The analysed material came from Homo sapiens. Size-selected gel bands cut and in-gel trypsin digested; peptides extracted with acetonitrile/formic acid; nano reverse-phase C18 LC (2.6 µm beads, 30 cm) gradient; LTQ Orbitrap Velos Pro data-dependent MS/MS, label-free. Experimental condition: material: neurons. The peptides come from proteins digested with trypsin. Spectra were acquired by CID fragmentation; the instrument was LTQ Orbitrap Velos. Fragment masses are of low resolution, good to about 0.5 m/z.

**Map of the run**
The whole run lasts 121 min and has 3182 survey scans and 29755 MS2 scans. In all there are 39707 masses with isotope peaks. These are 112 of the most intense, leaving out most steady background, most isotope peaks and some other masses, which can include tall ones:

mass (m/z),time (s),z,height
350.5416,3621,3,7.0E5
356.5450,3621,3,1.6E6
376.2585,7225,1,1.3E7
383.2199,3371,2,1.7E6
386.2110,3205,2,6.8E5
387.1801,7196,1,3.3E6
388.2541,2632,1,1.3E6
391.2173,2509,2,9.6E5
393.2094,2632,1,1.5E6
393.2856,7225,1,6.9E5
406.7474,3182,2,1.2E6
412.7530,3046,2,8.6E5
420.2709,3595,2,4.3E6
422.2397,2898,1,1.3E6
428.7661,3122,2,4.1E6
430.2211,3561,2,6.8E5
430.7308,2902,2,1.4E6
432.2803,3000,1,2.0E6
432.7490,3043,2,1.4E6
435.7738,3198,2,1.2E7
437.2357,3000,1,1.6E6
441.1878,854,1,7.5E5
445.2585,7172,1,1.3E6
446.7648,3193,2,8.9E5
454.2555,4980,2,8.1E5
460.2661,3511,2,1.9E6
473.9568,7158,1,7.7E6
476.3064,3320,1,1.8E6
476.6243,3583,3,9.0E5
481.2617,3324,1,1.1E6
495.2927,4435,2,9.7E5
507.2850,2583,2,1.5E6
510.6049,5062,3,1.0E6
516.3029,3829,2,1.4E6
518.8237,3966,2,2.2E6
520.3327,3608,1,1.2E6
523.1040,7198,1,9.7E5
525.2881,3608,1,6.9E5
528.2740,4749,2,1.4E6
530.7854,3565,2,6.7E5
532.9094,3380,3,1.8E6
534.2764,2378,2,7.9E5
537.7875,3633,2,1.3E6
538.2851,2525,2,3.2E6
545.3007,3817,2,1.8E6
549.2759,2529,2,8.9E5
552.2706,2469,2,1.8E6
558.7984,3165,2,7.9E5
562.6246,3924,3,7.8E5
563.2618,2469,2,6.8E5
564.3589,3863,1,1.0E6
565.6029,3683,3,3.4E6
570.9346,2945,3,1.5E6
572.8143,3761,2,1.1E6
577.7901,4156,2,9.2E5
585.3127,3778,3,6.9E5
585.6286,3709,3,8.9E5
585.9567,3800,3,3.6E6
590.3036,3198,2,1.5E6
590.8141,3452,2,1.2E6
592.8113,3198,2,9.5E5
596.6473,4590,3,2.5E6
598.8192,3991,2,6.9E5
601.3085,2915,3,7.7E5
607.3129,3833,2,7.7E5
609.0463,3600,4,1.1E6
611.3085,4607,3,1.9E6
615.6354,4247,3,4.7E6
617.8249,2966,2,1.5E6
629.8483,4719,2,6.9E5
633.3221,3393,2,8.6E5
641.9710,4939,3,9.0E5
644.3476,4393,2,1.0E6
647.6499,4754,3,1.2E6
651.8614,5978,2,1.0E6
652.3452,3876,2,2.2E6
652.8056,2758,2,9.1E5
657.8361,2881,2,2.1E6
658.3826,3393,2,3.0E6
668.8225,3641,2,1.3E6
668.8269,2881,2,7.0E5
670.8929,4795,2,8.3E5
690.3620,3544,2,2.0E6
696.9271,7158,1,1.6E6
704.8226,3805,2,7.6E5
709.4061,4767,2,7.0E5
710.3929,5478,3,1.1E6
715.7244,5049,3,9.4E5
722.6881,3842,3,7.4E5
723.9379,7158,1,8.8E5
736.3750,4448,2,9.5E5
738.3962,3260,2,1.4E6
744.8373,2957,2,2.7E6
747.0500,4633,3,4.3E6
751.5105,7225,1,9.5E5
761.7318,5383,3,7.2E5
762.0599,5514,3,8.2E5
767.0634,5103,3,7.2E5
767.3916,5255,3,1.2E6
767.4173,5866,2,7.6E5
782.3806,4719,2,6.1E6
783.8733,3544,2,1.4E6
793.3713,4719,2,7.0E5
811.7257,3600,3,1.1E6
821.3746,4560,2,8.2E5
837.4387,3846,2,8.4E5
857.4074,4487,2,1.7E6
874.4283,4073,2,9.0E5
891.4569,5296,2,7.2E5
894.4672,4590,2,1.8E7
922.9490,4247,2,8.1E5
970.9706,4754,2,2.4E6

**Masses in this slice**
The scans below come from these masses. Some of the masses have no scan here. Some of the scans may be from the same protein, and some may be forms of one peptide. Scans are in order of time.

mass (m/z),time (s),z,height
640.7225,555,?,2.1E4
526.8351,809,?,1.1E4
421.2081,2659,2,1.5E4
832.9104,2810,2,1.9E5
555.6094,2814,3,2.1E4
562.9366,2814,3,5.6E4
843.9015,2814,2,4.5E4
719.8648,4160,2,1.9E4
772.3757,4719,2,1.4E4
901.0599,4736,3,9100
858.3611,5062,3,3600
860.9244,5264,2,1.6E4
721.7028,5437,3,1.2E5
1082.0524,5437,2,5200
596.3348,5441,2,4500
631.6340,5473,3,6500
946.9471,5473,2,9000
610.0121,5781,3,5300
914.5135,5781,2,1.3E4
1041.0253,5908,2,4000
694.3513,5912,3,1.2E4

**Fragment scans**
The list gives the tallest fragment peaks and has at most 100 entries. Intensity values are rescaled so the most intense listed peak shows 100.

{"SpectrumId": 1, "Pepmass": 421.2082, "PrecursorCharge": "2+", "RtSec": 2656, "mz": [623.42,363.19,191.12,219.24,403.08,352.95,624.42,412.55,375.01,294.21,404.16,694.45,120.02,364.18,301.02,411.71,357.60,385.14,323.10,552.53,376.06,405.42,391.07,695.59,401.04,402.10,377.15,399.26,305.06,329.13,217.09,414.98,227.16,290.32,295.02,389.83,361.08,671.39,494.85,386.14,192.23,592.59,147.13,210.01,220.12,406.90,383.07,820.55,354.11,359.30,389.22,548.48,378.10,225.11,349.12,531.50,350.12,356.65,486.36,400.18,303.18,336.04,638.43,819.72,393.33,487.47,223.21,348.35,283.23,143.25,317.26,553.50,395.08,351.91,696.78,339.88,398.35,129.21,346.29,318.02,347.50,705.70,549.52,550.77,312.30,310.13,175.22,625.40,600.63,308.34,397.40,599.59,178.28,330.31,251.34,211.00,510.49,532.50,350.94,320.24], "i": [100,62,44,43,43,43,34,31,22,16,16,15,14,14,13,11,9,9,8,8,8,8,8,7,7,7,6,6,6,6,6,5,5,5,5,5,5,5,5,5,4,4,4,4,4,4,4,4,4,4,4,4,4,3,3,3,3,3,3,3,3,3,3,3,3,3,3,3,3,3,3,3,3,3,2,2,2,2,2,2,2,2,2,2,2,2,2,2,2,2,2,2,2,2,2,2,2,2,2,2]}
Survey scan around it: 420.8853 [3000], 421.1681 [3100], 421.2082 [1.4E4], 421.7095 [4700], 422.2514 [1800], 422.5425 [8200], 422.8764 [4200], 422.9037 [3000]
Rank 1: FAAEEFK, probability 85%
Protein: Ubiquitin-fold modifier 1 (UFM1, P61960)
Marked peaks: 147.13 is y1; 294.21 is y2; 623.42 is y5; 694.45 is y6; 219.24 is b2; 290.32 is b3; 548.48 is b5; 191.12 is a2; 412.55 is precursor-H2O²⁺; 624.42 is y5 iso1

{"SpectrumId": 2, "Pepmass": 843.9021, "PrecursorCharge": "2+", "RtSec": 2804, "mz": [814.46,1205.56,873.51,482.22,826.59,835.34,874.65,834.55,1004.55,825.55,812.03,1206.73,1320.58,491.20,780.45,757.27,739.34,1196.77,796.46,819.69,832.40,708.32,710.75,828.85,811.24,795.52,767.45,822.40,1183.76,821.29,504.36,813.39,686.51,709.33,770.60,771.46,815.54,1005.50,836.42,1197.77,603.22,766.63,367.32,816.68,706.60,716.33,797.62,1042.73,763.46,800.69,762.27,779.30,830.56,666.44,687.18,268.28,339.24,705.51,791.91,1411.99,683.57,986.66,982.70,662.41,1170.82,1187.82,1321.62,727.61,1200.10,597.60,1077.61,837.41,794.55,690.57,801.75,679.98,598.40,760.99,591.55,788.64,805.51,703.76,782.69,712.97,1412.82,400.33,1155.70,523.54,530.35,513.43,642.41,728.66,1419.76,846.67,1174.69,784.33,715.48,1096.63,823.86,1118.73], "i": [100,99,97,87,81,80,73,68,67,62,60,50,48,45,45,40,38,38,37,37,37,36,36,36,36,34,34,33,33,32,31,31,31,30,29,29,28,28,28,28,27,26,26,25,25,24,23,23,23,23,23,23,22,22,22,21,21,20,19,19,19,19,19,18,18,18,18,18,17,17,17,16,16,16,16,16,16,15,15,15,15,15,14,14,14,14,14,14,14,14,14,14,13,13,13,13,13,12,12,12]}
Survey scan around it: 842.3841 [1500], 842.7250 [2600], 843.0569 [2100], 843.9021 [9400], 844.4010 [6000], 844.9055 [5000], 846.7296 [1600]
Rank 1: PGLVDSNPAPPESQEK with a sodium ion in place of a proton (+21.982 Da); the site is not settled, probability 90%
Protein: Cytochrome c oxidase copper chaperone (COX17, Q14061)
Marked peaks: 642.41 is y5; 739.34 is y6; 836.42 is y7; 1004.55 is y9; 1205.56 is y11; 1320.58 is y12; 1419.76 is y13; 795.52 is y15²⁺; 268.28 is b3; 367.32 is b4; 482.22 is b5; 780.45 is b8; 1174.69 is b12; 763.46 is b8-NH3; 339.24 is a4; 837.41 is y7 iso1; 1005.50 is y9 iso1; 1206.73 is y11 iso1; 1321.62 is y12 iso1

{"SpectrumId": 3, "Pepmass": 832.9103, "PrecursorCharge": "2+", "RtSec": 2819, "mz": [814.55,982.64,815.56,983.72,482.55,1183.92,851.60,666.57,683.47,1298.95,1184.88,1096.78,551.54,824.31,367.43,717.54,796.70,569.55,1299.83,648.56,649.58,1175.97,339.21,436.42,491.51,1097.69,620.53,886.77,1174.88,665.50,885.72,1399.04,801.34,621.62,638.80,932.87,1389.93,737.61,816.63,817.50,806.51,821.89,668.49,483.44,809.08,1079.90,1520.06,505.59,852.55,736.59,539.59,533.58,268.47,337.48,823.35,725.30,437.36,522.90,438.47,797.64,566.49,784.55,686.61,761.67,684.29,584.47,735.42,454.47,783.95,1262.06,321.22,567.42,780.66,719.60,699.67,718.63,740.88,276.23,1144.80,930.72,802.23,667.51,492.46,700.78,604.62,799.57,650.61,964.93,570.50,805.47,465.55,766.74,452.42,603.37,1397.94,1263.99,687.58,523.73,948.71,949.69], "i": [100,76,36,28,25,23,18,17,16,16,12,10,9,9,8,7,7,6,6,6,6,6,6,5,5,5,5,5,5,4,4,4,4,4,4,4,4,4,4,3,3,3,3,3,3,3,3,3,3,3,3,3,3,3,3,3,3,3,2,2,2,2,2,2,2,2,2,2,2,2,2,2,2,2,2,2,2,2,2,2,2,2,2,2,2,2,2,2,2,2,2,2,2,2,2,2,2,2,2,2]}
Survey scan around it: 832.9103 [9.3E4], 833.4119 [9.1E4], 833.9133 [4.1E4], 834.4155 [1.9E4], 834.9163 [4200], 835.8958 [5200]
Relative to scan 2, the neutral mass is about 21.98 Da lighter. Recurring here: that scan's b3, b4, b5, b8 and b12. Shifted by that mass: scan 2's y5 to 620.53, y6 to 717.54, y7 to 814.55, y9 to 982.64, y11 to 1183.92.
Rank 1: PGLVDSNPAPPESQEK, probability 99%
Protein: Cytochrome c oxidase copper chaperone (COX17, Q14061)
Marked peaks: 276.23 is y2; 491.51 is y4; 620.53 is y5; 717.54 is y6; 814.55 is y7; 885.72 is y8; 982.64 is y9; 1096.78 is y10; 1183.92 is y11; 1298.95 is y12; 784.55 is y15²⁺; 268.47 is b3; 367.43 is b4; 482.55 is b5; 569.55 is b6; 683.47 is b7; 780.66 is b8; 851.60 is b9; 948.71 is b10; 1174.88 is b12; 1389.93 is b14; 551.54 is b6-H2O; 665.50 is b7-H2O; 666.57 is b7-NH3; 930.72 is b10-H2O; 454.47 is a5; 824.31 is precursor-H2O²⁺; 483.44 is b5 iso1; 492.46 is y4 iso1; 570.50 is b6 iso1; 667.51 is b7-NH3 iso1; 684.29 is b7 iso1; 718.63 is y6 iso1; 815.56 is y7 iso1; 852.55 is b9 iso1; 983.72 is y9 iso1; 1097.69 is y10 iso1; 1184.88 is y11 iso1; 1299.83 is y12 iso1

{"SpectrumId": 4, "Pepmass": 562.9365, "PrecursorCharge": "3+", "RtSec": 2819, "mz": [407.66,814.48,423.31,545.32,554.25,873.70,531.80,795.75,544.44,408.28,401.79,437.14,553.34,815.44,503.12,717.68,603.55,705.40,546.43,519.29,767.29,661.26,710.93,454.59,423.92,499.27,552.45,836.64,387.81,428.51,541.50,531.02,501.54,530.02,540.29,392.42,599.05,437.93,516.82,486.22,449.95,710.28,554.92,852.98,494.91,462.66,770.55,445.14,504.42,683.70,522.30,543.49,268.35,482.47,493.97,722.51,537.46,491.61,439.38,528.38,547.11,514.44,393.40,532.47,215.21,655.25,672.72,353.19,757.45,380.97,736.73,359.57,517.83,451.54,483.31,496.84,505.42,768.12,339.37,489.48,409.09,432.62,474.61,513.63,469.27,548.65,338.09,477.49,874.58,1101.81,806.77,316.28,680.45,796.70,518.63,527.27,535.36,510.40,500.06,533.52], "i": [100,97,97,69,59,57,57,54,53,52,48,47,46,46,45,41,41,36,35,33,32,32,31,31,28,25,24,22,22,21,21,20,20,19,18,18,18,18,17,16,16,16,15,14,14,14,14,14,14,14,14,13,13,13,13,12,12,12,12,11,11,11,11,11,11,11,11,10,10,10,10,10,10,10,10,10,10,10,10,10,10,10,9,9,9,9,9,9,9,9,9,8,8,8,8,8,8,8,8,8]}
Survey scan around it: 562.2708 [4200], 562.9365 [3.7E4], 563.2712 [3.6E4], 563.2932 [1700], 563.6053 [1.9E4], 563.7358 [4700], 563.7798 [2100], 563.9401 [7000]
Compared with scan 3, the neutral mass is about 21.98 Da heavier. Recurring here: that scan's b3, y6 and y7. Shifted by that mass, divided by the ion's charge: scan 3's b5 to 504.42, b7 to 705.40, b9 to 873.70, y15²⁺ to 795.75.
Rank 1: PGLVDSNPAPPESQEK, carrying a sodium ion in place of a proton (+21.982 Da) at an undetermined site, probability 90%
Protein: Cytochrome c oxidase copper chaperone (COX17, Q14061)
Marked peaks: 717.68 is y6; 814.48 is y7; 661.26 is y12²⁺; 767.29 is y14²⁺; 795.75 is y15²⁺; 268.35 is b3; 504.42 is b5; 705.40 is b7; 401.79 is b8²⁺; 873.70 is b9; 437.14 is b9²⁺; 599.05 is b12²⁺; 815.44 is y7 iso1; 874.58 is b9 iso1

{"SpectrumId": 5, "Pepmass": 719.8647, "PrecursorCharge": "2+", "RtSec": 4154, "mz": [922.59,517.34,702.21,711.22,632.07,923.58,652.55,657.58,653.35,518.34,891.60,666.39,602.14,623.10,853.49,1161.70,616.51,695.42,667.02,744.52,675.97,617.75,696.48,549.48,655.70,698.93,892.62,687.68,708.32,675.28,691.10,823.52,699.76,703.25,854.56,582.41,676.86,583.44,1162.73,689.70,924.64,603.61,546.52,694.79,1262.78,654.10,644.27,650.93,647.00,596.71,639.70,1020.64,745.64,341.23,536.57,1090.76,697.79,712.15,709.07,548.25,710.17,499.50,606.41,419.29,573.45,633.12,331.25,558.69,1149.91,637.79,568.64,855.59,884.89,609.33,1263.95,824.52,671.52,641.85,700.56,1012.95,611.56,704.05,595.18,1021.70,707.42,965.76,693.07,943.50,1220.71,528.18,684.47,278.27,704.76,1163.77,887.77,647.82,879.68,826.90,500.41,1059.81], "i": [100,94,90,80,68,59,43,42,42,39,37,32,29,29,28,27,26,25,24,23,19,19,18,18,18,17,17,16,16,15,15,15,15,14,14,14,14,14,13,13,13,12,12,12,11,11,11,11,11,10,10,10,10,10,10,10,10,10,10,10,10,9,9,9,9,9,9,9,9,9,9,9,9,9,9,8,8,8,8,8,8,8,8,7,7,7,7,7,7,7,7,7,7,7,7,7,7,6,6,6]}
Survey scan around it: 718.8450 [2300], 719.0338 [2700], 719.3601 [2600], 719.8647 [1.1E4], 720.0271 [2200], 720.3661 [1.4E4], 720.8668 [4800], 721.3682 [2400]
Relative to scan 1, the neutral mass is about 597.31 Da heavier. The peaks in common include that scan's b5. Moved by the same mass: scan 1's y1 to 744.52 (y8 here), y2 to 891.60 (y9 here), y5 to 1220.71 (y12 here).
Rank 1: FAAEEFKVPAATSA, probability 99%
Protein: Ubiquitin-fold modifier 1 (UFM1, P61960)
Marked peaks: 278.27 is y3; 517.34 is y6; 616.51 is y7; 744.52 is y8; 891.60 is y9; 1020.64 is y10; 1220.71 is y12; 419.29 is b4; 548.25 is b5; 695.42 is b6; 823.52 is b7; 922.59 is b8; 1090.76 is b10; 1161.70 is b11; 1262.78 is b12; 632.07 is b12²⁺; 331.25 is y4-H2O; 711.22 is precursor-H2O²⁺; 518.34 is y6 iso1; 745.64 is y8 iso1; 824.52 is b7 iso1; 892.62 is y9 iso1; 923.58 is b8 iso1; 1021.70 is y10 iso1; 1162.73 is b11 iso1; 1263.95 is b12 iso1

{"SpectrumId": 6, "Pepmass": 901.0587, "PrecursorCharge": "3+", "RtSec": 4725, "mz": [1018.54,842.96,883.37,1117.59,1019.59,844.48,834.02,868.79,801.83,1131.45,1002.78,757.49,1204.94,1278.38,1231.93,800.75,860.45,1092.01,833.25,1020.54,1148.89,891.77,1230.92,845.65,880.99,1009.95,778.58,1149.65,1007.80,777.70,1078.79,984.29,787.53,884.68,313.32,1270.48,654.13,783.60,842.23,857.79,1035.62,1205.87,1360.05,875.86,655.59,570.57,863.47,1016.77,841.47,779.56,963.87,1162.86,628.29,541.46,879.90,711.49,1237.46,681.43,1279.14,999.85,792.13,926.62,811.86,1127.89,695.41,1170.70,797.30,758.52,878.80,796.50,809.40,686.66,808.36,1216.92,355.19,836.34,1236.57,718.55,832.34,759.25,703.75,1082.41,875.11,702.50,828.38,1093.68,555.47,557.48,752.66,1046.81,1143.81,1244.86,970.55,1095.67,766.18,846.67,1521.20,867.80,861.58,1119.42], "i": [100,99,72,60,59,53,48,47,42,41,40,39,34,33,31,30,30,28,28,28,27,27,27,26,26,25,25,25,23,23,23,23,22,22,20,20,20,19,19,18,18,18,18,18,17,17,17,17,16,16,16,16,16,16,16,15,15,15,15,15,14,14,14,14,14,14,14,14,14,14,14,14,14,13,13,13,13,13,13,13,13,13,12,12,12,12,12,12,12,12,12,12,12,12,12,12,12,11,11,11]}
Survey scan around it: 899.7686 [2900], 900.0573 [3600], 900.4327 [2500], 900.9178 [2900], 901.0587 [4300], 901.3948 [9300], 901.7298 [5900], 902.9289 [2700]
Rank 1: KIGSM(ox)DELEEGESYVC(pam)SSDNFFK, probability 99%
Protein: Neuronal migration protein doublecortin (DCX, O43602)
Marked peaks: 555.47 is y4; 757.49 is y6; 844.48 is y7; 1018.54 is y8; 1117.59 is y9; 777.70 is y13²⁺; 711.49 is b13²⁺; 1016.77 is b18²⁺; 1131.45 is b20²⁺; 1204.94 is b21²⁺; 1278.38 is b22²⁺; 702.50 is b13-H2O²⁺; 758.52 is y6 iso1; 845.65 is y7 iso1

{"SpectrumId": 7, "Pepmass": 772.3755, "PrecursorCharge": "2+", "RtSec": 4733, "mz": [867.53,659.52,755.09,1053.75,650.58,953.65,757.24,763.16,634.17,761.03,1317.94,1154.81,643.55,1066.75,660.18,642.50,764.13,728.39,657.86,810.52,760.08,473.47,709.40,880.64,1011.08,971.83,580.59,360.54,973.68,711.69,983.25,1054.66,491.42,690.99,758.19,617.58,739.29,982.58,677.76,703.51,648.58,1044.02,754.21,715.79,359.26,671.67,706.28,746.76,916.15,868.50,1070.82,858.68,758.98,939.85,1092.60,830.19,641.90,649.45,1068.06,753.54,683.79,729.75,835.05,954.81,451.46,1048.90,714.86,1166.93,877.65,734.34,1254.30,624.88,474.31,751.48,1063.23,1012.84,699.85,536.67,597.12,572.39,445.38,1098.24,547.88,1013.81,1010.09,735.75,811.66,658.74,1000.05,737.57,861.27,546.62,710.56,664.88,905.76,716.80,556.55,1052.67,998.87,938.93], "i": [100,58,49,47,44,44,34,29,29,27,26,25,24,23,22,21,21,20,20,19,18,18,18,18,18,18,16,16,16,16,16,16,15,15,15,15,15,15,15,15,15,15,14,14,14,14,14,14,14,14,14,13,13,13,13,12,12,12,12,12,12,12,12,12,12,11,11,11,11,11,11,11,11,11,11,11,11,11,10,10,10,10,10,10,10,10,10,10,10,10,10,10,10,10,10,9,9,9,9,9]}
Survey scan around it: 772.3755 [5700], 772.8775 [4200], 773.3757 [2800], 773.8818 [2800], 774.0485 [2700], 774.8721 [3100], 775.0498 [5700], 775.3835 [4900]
Rank 1: LIYTWGTEEFER, probability 99%
Protein: Cytochrome b-c1 complex subunit 8 (UQCRQ, O14949)
Marked peaks: 451.46 is y3; 580.59 is y4; 709.40 is y5; 810.52 is y6; 867.53 is y7; 1053.75 is y8; 1154.81 is y9; 1317.94 is y10; 491.42 is b4; 677.76 is b5; 650.58 is y10-H2O²⁺; 473.47 is b4-H2O; 659.52 is y10²⁺ or b5-H2O; 710.56 is y5 iso1; 811.66 is y6 iso1; 868.50 is y7 iso1; 1054.66 is y8 iso1

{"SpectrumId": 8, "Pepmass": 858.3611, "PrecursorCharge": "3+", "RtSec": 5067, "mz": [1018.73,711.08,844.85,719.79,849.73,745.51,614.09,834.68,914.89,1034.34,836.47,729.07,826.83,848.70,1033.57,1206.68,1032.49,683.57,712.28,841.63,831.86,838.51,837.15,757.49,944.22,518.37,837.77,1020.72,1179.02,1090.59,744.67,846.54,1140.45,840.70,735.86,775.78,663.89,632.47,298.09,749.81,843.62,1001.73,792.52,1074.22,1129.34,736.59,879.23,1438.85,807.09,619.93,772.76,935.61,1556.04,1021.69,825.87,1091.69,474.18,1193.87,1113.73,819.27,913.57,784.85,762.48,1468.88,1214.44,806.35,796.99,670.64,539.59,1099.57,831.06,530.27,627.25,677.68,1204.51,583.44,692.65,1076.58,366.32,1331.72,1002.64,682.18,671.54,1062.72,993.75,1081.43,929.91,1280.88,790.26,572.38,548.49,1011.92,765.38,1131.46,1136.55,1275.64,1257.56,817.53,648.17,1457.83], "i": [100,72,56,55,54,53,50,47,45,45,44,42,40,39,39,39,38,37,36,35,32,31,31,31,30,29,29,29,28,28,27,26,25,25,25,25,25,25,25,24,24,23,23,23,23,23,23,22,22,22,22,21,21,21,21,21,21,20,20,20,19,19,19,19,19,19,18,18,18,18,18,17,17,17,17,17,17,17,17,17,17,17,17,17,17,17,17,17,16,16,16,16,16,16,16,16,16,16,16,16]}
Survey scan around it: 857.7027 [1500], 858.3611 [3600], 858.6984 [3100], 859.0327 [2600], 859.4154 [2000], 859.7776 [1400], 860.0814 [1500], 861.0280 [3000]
Relative to scan 6, this peptide measures about 128.09 Da lighter. Shared peaks include that scan's y6, y7 and y8. Shifted by that mass, divided by the ion's charge: scan 6's b22²⁺ to 1214.44 (b21²⁺ here).
Rank 1: IGSM(ox)DELEEGESYVC(pam)SSDNFFK, probability 90%
Protein: Neuronal migration protein doublecortin (DCX, O43602)
Marked peaks: 670.64 is y5; 757.49 is y6; 844.85 is y7; 1018.73 is y8; 1280.88 is y10; 762.48 is b7; 1020.72 is b9; 1206.68 is b11; 729.07 is b13²⁺; 1556.04 is b14; 1214.44 is b21²⁺; 1021.69 is b9 iso1

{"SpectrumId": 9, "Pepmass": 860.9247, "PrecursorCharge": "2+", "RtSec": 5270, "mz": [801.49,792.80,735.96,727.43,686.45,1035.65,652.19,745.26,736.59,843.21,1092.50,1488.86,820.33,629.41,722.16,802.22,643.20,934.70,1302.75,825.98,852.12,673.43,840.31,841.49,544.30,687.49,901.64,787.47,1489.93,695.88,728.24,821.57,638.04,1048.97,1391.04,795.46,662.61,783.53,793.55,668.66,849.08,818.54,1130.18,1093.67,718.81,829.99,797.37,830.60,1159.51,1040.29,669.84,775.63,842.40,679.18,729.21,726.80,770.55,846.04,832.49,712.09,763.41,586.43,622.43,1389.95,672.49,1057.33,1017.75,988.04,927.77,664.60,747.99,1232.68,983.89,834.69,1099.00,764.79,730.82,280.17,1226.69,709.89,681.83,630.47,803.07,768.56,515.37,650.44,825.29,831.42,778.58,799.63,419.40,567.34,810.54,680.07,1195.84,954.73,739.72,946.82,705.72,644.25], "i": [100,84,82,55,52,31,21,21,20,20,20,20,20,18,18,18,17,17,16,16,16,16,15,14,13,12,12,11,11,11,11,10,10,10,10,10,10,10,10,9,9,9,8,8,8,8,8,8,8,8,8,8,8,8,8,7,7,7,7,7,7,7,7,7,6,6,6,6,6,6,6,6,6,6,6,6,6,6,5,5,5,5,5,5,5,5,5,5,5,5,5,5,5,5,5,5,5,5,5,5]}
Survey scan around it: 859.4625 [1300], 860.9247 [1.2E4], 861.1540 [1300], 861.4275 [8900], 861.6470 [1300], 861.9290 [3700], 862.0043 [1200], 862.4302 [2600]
Rank 1: REEEEFNTGPLSVLT, probability 99%
Protein: Small nuclear ribonucleoprotein Sm D2 (SNRPD2, P62316)
Marked peaks: 419.40 is y4; 629.41 is y6; 686.45 is y7; 787.47 is y8; 901.64 is y9; 544.30 is b4; 673.43 is b5; 820.33 is b6; 934.70 is b7; 1035.65 is b8; 1092.50 is b9; 1302.75 is b11; 652.19 is b11²⁺; 1488.86 is b13; 801.49 is b14²⁺; 735.96 is b13-H2O²⁺; 852.12 is precursor-H2O²⁺; 630.47 is y6 iso1; 687.49 is y7 iso1; 1093.67 is b9 iso1; 1489.93 is b13 iso1

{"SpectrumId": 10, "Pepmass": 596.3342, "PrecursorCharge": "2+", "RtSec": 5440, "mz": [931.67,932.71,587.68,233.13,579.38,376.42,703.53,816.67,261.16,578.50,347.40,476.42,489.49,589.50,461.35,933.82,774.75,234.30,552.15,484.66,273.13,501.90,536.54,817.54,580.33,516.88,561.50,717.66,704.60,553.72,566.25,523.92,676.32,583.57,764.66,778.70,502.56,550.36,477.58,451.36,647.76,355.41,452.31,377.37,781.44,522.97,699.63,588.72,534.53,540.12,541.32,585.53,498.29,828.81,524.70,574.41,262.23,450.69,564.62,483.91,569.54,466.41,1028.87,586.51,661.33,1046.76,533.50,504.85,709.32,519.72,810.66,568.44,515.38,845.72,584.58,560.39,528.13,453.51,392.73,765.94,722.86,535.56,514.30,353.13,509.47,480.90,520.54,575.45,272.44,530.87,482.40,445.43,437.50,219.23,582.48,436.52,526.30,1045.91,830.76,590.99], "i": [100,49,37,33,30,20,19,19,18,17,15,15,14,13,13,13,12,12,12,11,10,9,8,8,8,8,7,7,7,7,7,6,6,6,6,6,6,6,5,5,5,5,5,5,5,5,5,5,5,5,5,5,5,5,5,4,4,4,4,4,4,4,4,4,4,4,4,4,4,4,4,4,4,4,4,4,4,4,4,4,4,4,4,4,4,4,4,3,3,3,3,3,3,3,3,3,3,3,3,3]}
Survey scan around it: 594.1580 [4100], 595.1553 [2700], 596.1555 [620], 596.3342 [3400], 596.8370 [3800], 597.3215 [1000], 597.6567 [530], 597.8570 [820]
Rank 1: FLDLNLELSK, probability 99%
Protein: NADH dehydrogenase [ubiquinone] flavoprotein 3, mitochondrial (NDUFV3, P56181)
Marked peaks: 234.30 is y2; 347.40 is y3; 476.42 is y4; 589.50 is y5; 703.53 is y6; 816.67 is y7; 931.67 is y8; 261.16 is b2; 376.42 is b3; 489.49 is b4; 585.53 is b5-H2O; 233.13 is a2; 461.35 is a4; 587.68 is precursor-H2O²⁺; 377.37 is b3 iso1; 477.58 is y4 iso1; 704.60 is y6 iso1; 817.54 is y7 iso1; 932.71 is y8 iso1

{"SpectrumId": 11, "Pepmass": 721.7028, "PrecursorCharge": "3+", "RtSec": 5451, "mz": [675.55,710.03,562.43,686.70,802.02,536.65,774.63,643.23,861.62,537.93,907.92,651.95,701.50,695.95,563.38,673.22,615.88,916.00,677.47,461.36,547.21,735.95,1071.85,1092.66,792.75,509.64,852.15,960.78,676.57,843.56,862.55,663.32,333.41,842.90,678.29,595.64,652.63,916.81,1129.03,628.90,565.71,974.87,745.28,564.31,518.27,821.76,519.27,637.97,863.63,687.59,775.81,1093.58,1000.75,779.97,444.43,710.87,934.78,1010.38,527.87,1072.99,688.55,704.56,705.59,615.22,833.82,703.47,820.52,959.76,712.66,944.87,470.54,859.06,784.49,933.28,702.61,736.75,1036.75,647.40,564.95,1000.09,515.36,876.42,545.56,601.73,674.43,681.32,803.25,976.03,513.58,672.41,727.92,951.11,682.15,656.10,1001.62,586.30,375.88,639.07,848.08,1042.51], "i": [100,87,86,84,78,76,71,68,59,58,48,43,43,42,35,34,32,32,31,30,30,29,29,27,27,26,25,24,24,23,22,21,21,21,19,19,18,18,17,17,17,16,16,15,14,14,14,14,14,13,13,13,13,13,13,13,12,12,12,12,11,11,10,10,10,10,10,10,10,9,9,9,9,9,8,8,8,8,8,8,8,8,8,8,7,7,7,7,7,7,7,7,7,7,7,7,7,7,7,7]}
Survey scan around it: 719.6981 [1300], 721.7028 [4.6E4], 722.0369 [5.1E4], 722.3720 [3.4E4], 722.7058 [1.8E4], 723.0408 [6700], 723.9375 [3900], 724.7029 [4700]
Against scan 9, this peptide measures about 442.25 Da heavier. Recurring here: that scan's b6, b9 and b11²⁺. Moved by the same mass: scan 9's y4 to 861.62 (y8 here), y6 to 1071.85 (y10 here).
Rank 1: REEEEFNTGPLSVLTQSVK, probability 99%
Protein: Small nuclear ribonucleoprotein Sm D2 (SNRPD2, P62316)
Marked peaks: 333.41 is y3; 461.36 is y4; 562.43 is y5; 675.55 is y6; 774.63 is y7; 861.62 is y8; 1071.85 is y10; 536.65 is y10²⁺; 564.95 is y11²⁺; 672.41 is y13²⁺; 820.52 is b6; 1092.66 is b9; 595.64 is b10²⁺; 651.95 is b11²⁺; 852.15 is b15²⁺; 916.00 is b16²⁺; 959.76 is b17²⁺; 537.93 is b9-H2O²⁺; 1000.09 is b18-H2O²⁺; 563.38 is y5 iso1; 676.57 is y6 iso1; 775.81 is y7 iso1; 862.55 is y8 iso1; 1072.99 is y10 iso1; 1093.58 is b9 iso1

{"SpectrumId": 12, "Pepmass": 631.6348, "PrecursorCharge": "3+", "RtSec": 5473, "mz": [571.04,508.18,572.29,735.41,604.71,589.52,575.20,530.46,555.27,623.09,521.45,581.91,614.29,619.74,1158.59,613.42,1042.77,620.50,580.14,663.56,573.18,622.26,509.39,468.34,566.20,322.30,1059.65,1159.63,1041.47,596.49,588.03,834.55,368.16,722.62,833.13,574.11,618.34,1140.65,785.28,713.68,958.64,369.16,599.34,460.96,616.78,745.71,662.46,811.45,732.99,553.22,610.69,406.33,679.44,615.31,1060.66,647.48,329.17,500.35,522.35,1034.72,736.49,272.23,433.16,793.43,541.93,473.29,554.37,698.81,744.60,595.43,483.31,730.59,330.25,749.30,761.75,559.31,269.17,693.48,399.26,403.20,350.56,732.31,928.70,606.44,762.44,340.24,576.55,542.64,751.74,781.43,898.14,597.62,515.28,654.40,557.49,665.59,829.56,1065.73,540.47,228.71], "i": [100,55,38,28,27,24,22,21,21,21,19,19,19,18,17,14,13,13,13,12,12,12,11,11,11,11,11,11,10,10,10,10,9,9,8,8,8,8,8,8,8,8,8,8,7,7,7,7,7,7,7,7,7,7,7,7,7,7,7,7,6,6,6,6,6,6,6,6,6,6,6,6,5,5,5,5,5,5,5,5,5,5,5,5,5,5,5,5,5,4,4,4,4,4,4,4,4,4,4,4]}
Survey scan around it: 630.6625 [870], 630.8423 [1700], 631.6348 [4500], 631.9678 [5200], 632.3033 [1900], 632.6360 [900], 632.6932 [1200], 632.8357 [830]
Rank 1: FGYDTNLFTVVQGEM(ox)R, probability 99%
Protein: Centrosomal protein of 170 kDa (CEP170, Q5SW79)
Marked peaks: 322.30 is y2; 508.18 is y4; 735.41 is y6; 834.55 is y7; 468.34 is y8²⁺; 541.93 is y9²⁺; 368.16 is b3; 483.31 is b4; 811.45 is b7; 1059.65 is b9; 530.46 is b9²⁺; 1158.59 is b10; 580.14 is b10²⁺; 618.34 is y5-H2O; 589.52 is y10-H2O²⁺; 566.20 is b5-H2O; 793.43 is b7-H2O; 1041.47 is b9-H2O; 521.45 is b9-H2O²⁺; 1140.65 is b10-H2O; 571.04 is b10-H2O²⁺; 340.24 is a3; 736.49 is y6 iso1; 1060.66 is b9 iso1; 1159.63 is b10 iso1

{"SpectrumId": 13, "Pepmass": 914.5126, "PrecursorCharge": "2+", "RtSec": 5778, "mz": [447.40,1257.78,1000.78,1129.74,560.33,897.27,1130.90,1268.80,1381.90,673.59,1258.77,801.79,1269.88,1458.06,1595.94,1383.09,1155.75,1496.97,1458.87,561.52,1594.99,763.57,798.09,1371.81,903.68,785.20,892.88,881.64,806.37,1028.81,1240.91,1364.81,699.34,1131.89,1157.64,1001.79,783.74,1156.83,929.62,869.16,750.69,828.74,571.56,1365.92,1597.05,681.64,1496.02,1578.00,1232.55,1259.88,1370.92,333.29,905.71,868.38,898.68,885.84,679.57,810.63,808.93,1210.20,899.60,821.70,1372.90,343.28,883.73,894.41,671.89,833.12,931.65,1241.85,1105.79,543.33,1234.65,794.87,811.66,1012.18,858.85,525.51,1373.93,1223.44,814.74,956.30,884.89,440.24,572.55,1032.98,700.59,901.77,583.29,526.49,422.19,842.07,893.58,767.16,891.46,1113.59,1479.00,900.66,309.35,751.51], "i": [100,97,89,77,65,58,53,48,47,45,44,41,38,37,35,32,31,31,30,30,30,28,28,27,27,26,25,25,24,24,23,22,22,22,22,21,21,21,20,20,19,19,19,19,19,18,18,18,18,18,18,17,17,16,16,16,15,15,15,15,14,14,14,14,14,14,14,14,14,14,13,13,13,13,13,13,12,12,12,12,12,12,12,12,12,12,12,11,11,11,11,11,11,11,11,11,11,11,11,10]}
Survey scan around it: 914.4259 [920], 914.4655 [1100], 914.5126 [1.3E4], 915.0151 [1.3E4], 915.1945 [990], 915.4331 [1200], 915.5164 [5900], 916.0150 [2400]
Rank 1: LSGLSLQEAQQILNVSK, probability 99%
Protein: Mitochondrial import inner membrane translocase subunit TIM16 (PAM16, Q9Y3D7) (or a close relative)
Marked peaks: 333.29 is y3; 447.40 is y4; 560.33 is y5; 673.59 is y6; 801.79 is y7; 929.62 is y8; 1000.78 is y9; 1129.74 is y10; 1257.78 is y11; 1370.92 is y12; 1458.06 is y13; 814.74 is y15²⁺; 571.56 is b6; 1155.75 is b11; 1268.80 is b12; 1381.90 is b13; 1496.02 is b14; 1594.99 is b15; 810.63 is b8-H2O; 881.64 is b9-H2O; 1578.00 is b15-NH3; 343.28 is a4; 905.71 is precursor-H2O²⁺; 561.52 is y5 iso1; 1001.79 is y9 iso1; 1130.90 is y10 iso1; 1156.83 is b11 iso1; 1258.77 is y11 iso1; 1269.88 is b12 iso1; 1383.09 is b13 iso1; 1458.87 is y13 iso1; 1595.94 is b15 iso1

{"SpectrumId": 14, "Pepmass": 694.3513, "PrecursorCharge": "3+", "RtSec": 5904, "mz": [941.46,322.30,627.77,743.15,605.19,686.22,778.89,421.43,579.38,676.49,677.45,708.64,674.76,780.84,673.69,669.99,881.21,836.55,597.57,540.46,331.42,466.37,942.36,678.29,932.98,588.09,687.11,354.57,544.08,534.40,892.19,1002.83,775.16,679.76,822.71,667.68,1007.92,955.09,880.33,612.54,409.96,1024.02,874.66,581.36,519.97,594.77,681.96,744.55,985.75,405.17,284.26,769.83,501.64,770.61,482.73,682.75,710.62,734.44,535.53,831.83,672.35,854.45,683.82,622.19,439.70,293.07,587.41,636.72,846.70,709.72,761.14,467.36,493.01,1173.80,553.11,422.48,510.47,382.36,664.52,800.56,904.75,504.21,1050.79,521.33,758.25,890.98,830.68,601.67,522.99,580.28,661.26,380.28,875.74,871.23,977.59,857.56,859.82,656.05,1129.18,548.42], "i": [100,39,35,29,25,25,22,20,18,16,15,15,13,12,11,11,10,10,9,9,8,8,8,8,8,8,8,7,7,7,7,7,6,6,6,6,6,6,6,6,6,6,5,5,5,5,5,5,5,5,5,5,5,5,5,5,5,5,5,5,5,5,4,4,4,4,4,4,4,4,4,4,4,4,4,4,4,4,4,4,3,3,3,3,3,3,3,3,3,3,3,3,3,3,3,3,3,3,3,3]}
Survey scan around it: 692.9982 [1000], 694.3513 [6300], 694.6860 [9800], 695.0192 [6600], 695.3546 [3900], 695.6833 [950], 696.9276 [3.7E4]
Rank 1: SLPADILYEDQQC(pam)LVFR, probability 99%
Protein: Adenosine 5'-monophosphoramidase HINT2 (HINT2, Q9BX68)
Marked peaks: 322.30 is y2; 421.43 is y3; 534.40 is y4; 708.64 is y5; 836.55 is y6; 540.46 is y8²⁺; 605.19 is y9²⁺; 743.15 is y11²⁺; 941.46 is y15²⁺; 597.57 is b6; 710.62 is b7; 466.37 is b5-H2O; 579.38 is b6-H2O; 422.48 is y3 iso1; 580.28 is b6-H2O iso1; 709.72 is y5 iso1

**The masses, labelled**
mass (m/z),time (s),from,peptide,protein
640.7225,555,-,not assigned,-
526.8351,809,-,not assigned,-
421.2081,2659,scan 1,FAAEEFK,UFM1
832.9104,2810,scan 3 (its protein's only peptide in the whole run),PGLVDSNPAPPESQEK,COX17 (rests on one peptide)
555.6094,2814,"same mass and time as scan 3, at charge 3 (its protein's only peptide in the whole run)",PGLVDSNPAPPESQEK,COX17 (rests on one peptide)
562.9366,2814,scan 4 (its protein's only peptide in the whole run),PGLVDSNPAPPESQEK with a sodium ion in place of a proton (+21.982 Da) (unlocalised),COX17 (rests on one peptide)
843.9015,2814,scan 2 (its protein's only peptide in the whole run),PGLVDSNPAPPESQEK with a sodium ion in place of a proton (+21.982 Da); the site is not settled,COX17 (rests on one peptide)
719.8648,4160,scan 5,FAAEEFKVPAATSA,UFM1
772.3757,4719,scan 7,LIYTWGTEEFER,UQCRQ
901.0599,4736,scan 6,KIGSM(ox)DELEEGESYVC(pam)SSDNFFK,DCX
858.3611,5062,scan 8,IGSM(ox)DELEEGESYVC(pam)SSDNFFK,DCX
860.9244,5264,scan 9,REEEEFNTGPLSVLT,SNRPD2
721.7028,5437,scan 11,REEEEFNTGPLSVLTQSVK,SNRPD2
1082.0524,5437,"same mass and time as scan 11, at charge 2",REEEEFNTGPLSVLTQSVK,SNRPD2
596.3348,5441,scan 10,FLDLNLELSK,NDUFV3
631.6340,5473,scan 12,FGYDTNLFTVVQGEM(ox)R,CEP170
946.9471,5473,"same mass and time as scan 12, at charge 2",FGYDTNLFTVVQGEM(ox)R,CEP170
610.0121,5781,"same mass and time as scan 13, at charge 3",LSGLSLQEAQQILNVSK,PAM16 (or a close relative)
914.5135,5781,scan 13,LSGLSLQEAQQILNVSK,PAM16 (or a close relative)
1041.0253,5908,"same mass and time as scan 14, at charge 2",SLPADILYEDQQC(pam)LVFR,HINT2
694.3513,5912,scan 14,SLPADILYEDQQC(pam)LVFR,HINT2

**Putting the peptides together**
- Scans 1 and 5: 2 peptides of Ubiquitin-fold modifier 1 (UFM1, P61960). These scans cover residues 35-48 of its 85 residues.
- Scans 6 and 8: 2 peptides of Neuronal migration protein doublecortin (DCX, O43602). These scans cover residues 112-134 of its 365 residues.
- Scans 9 and 11: 2 peptides of Small nuclear ribonucleoprotein Sm D2 (SNRPD2, P62316). These scans cover residues 19-37 of its 118 residues.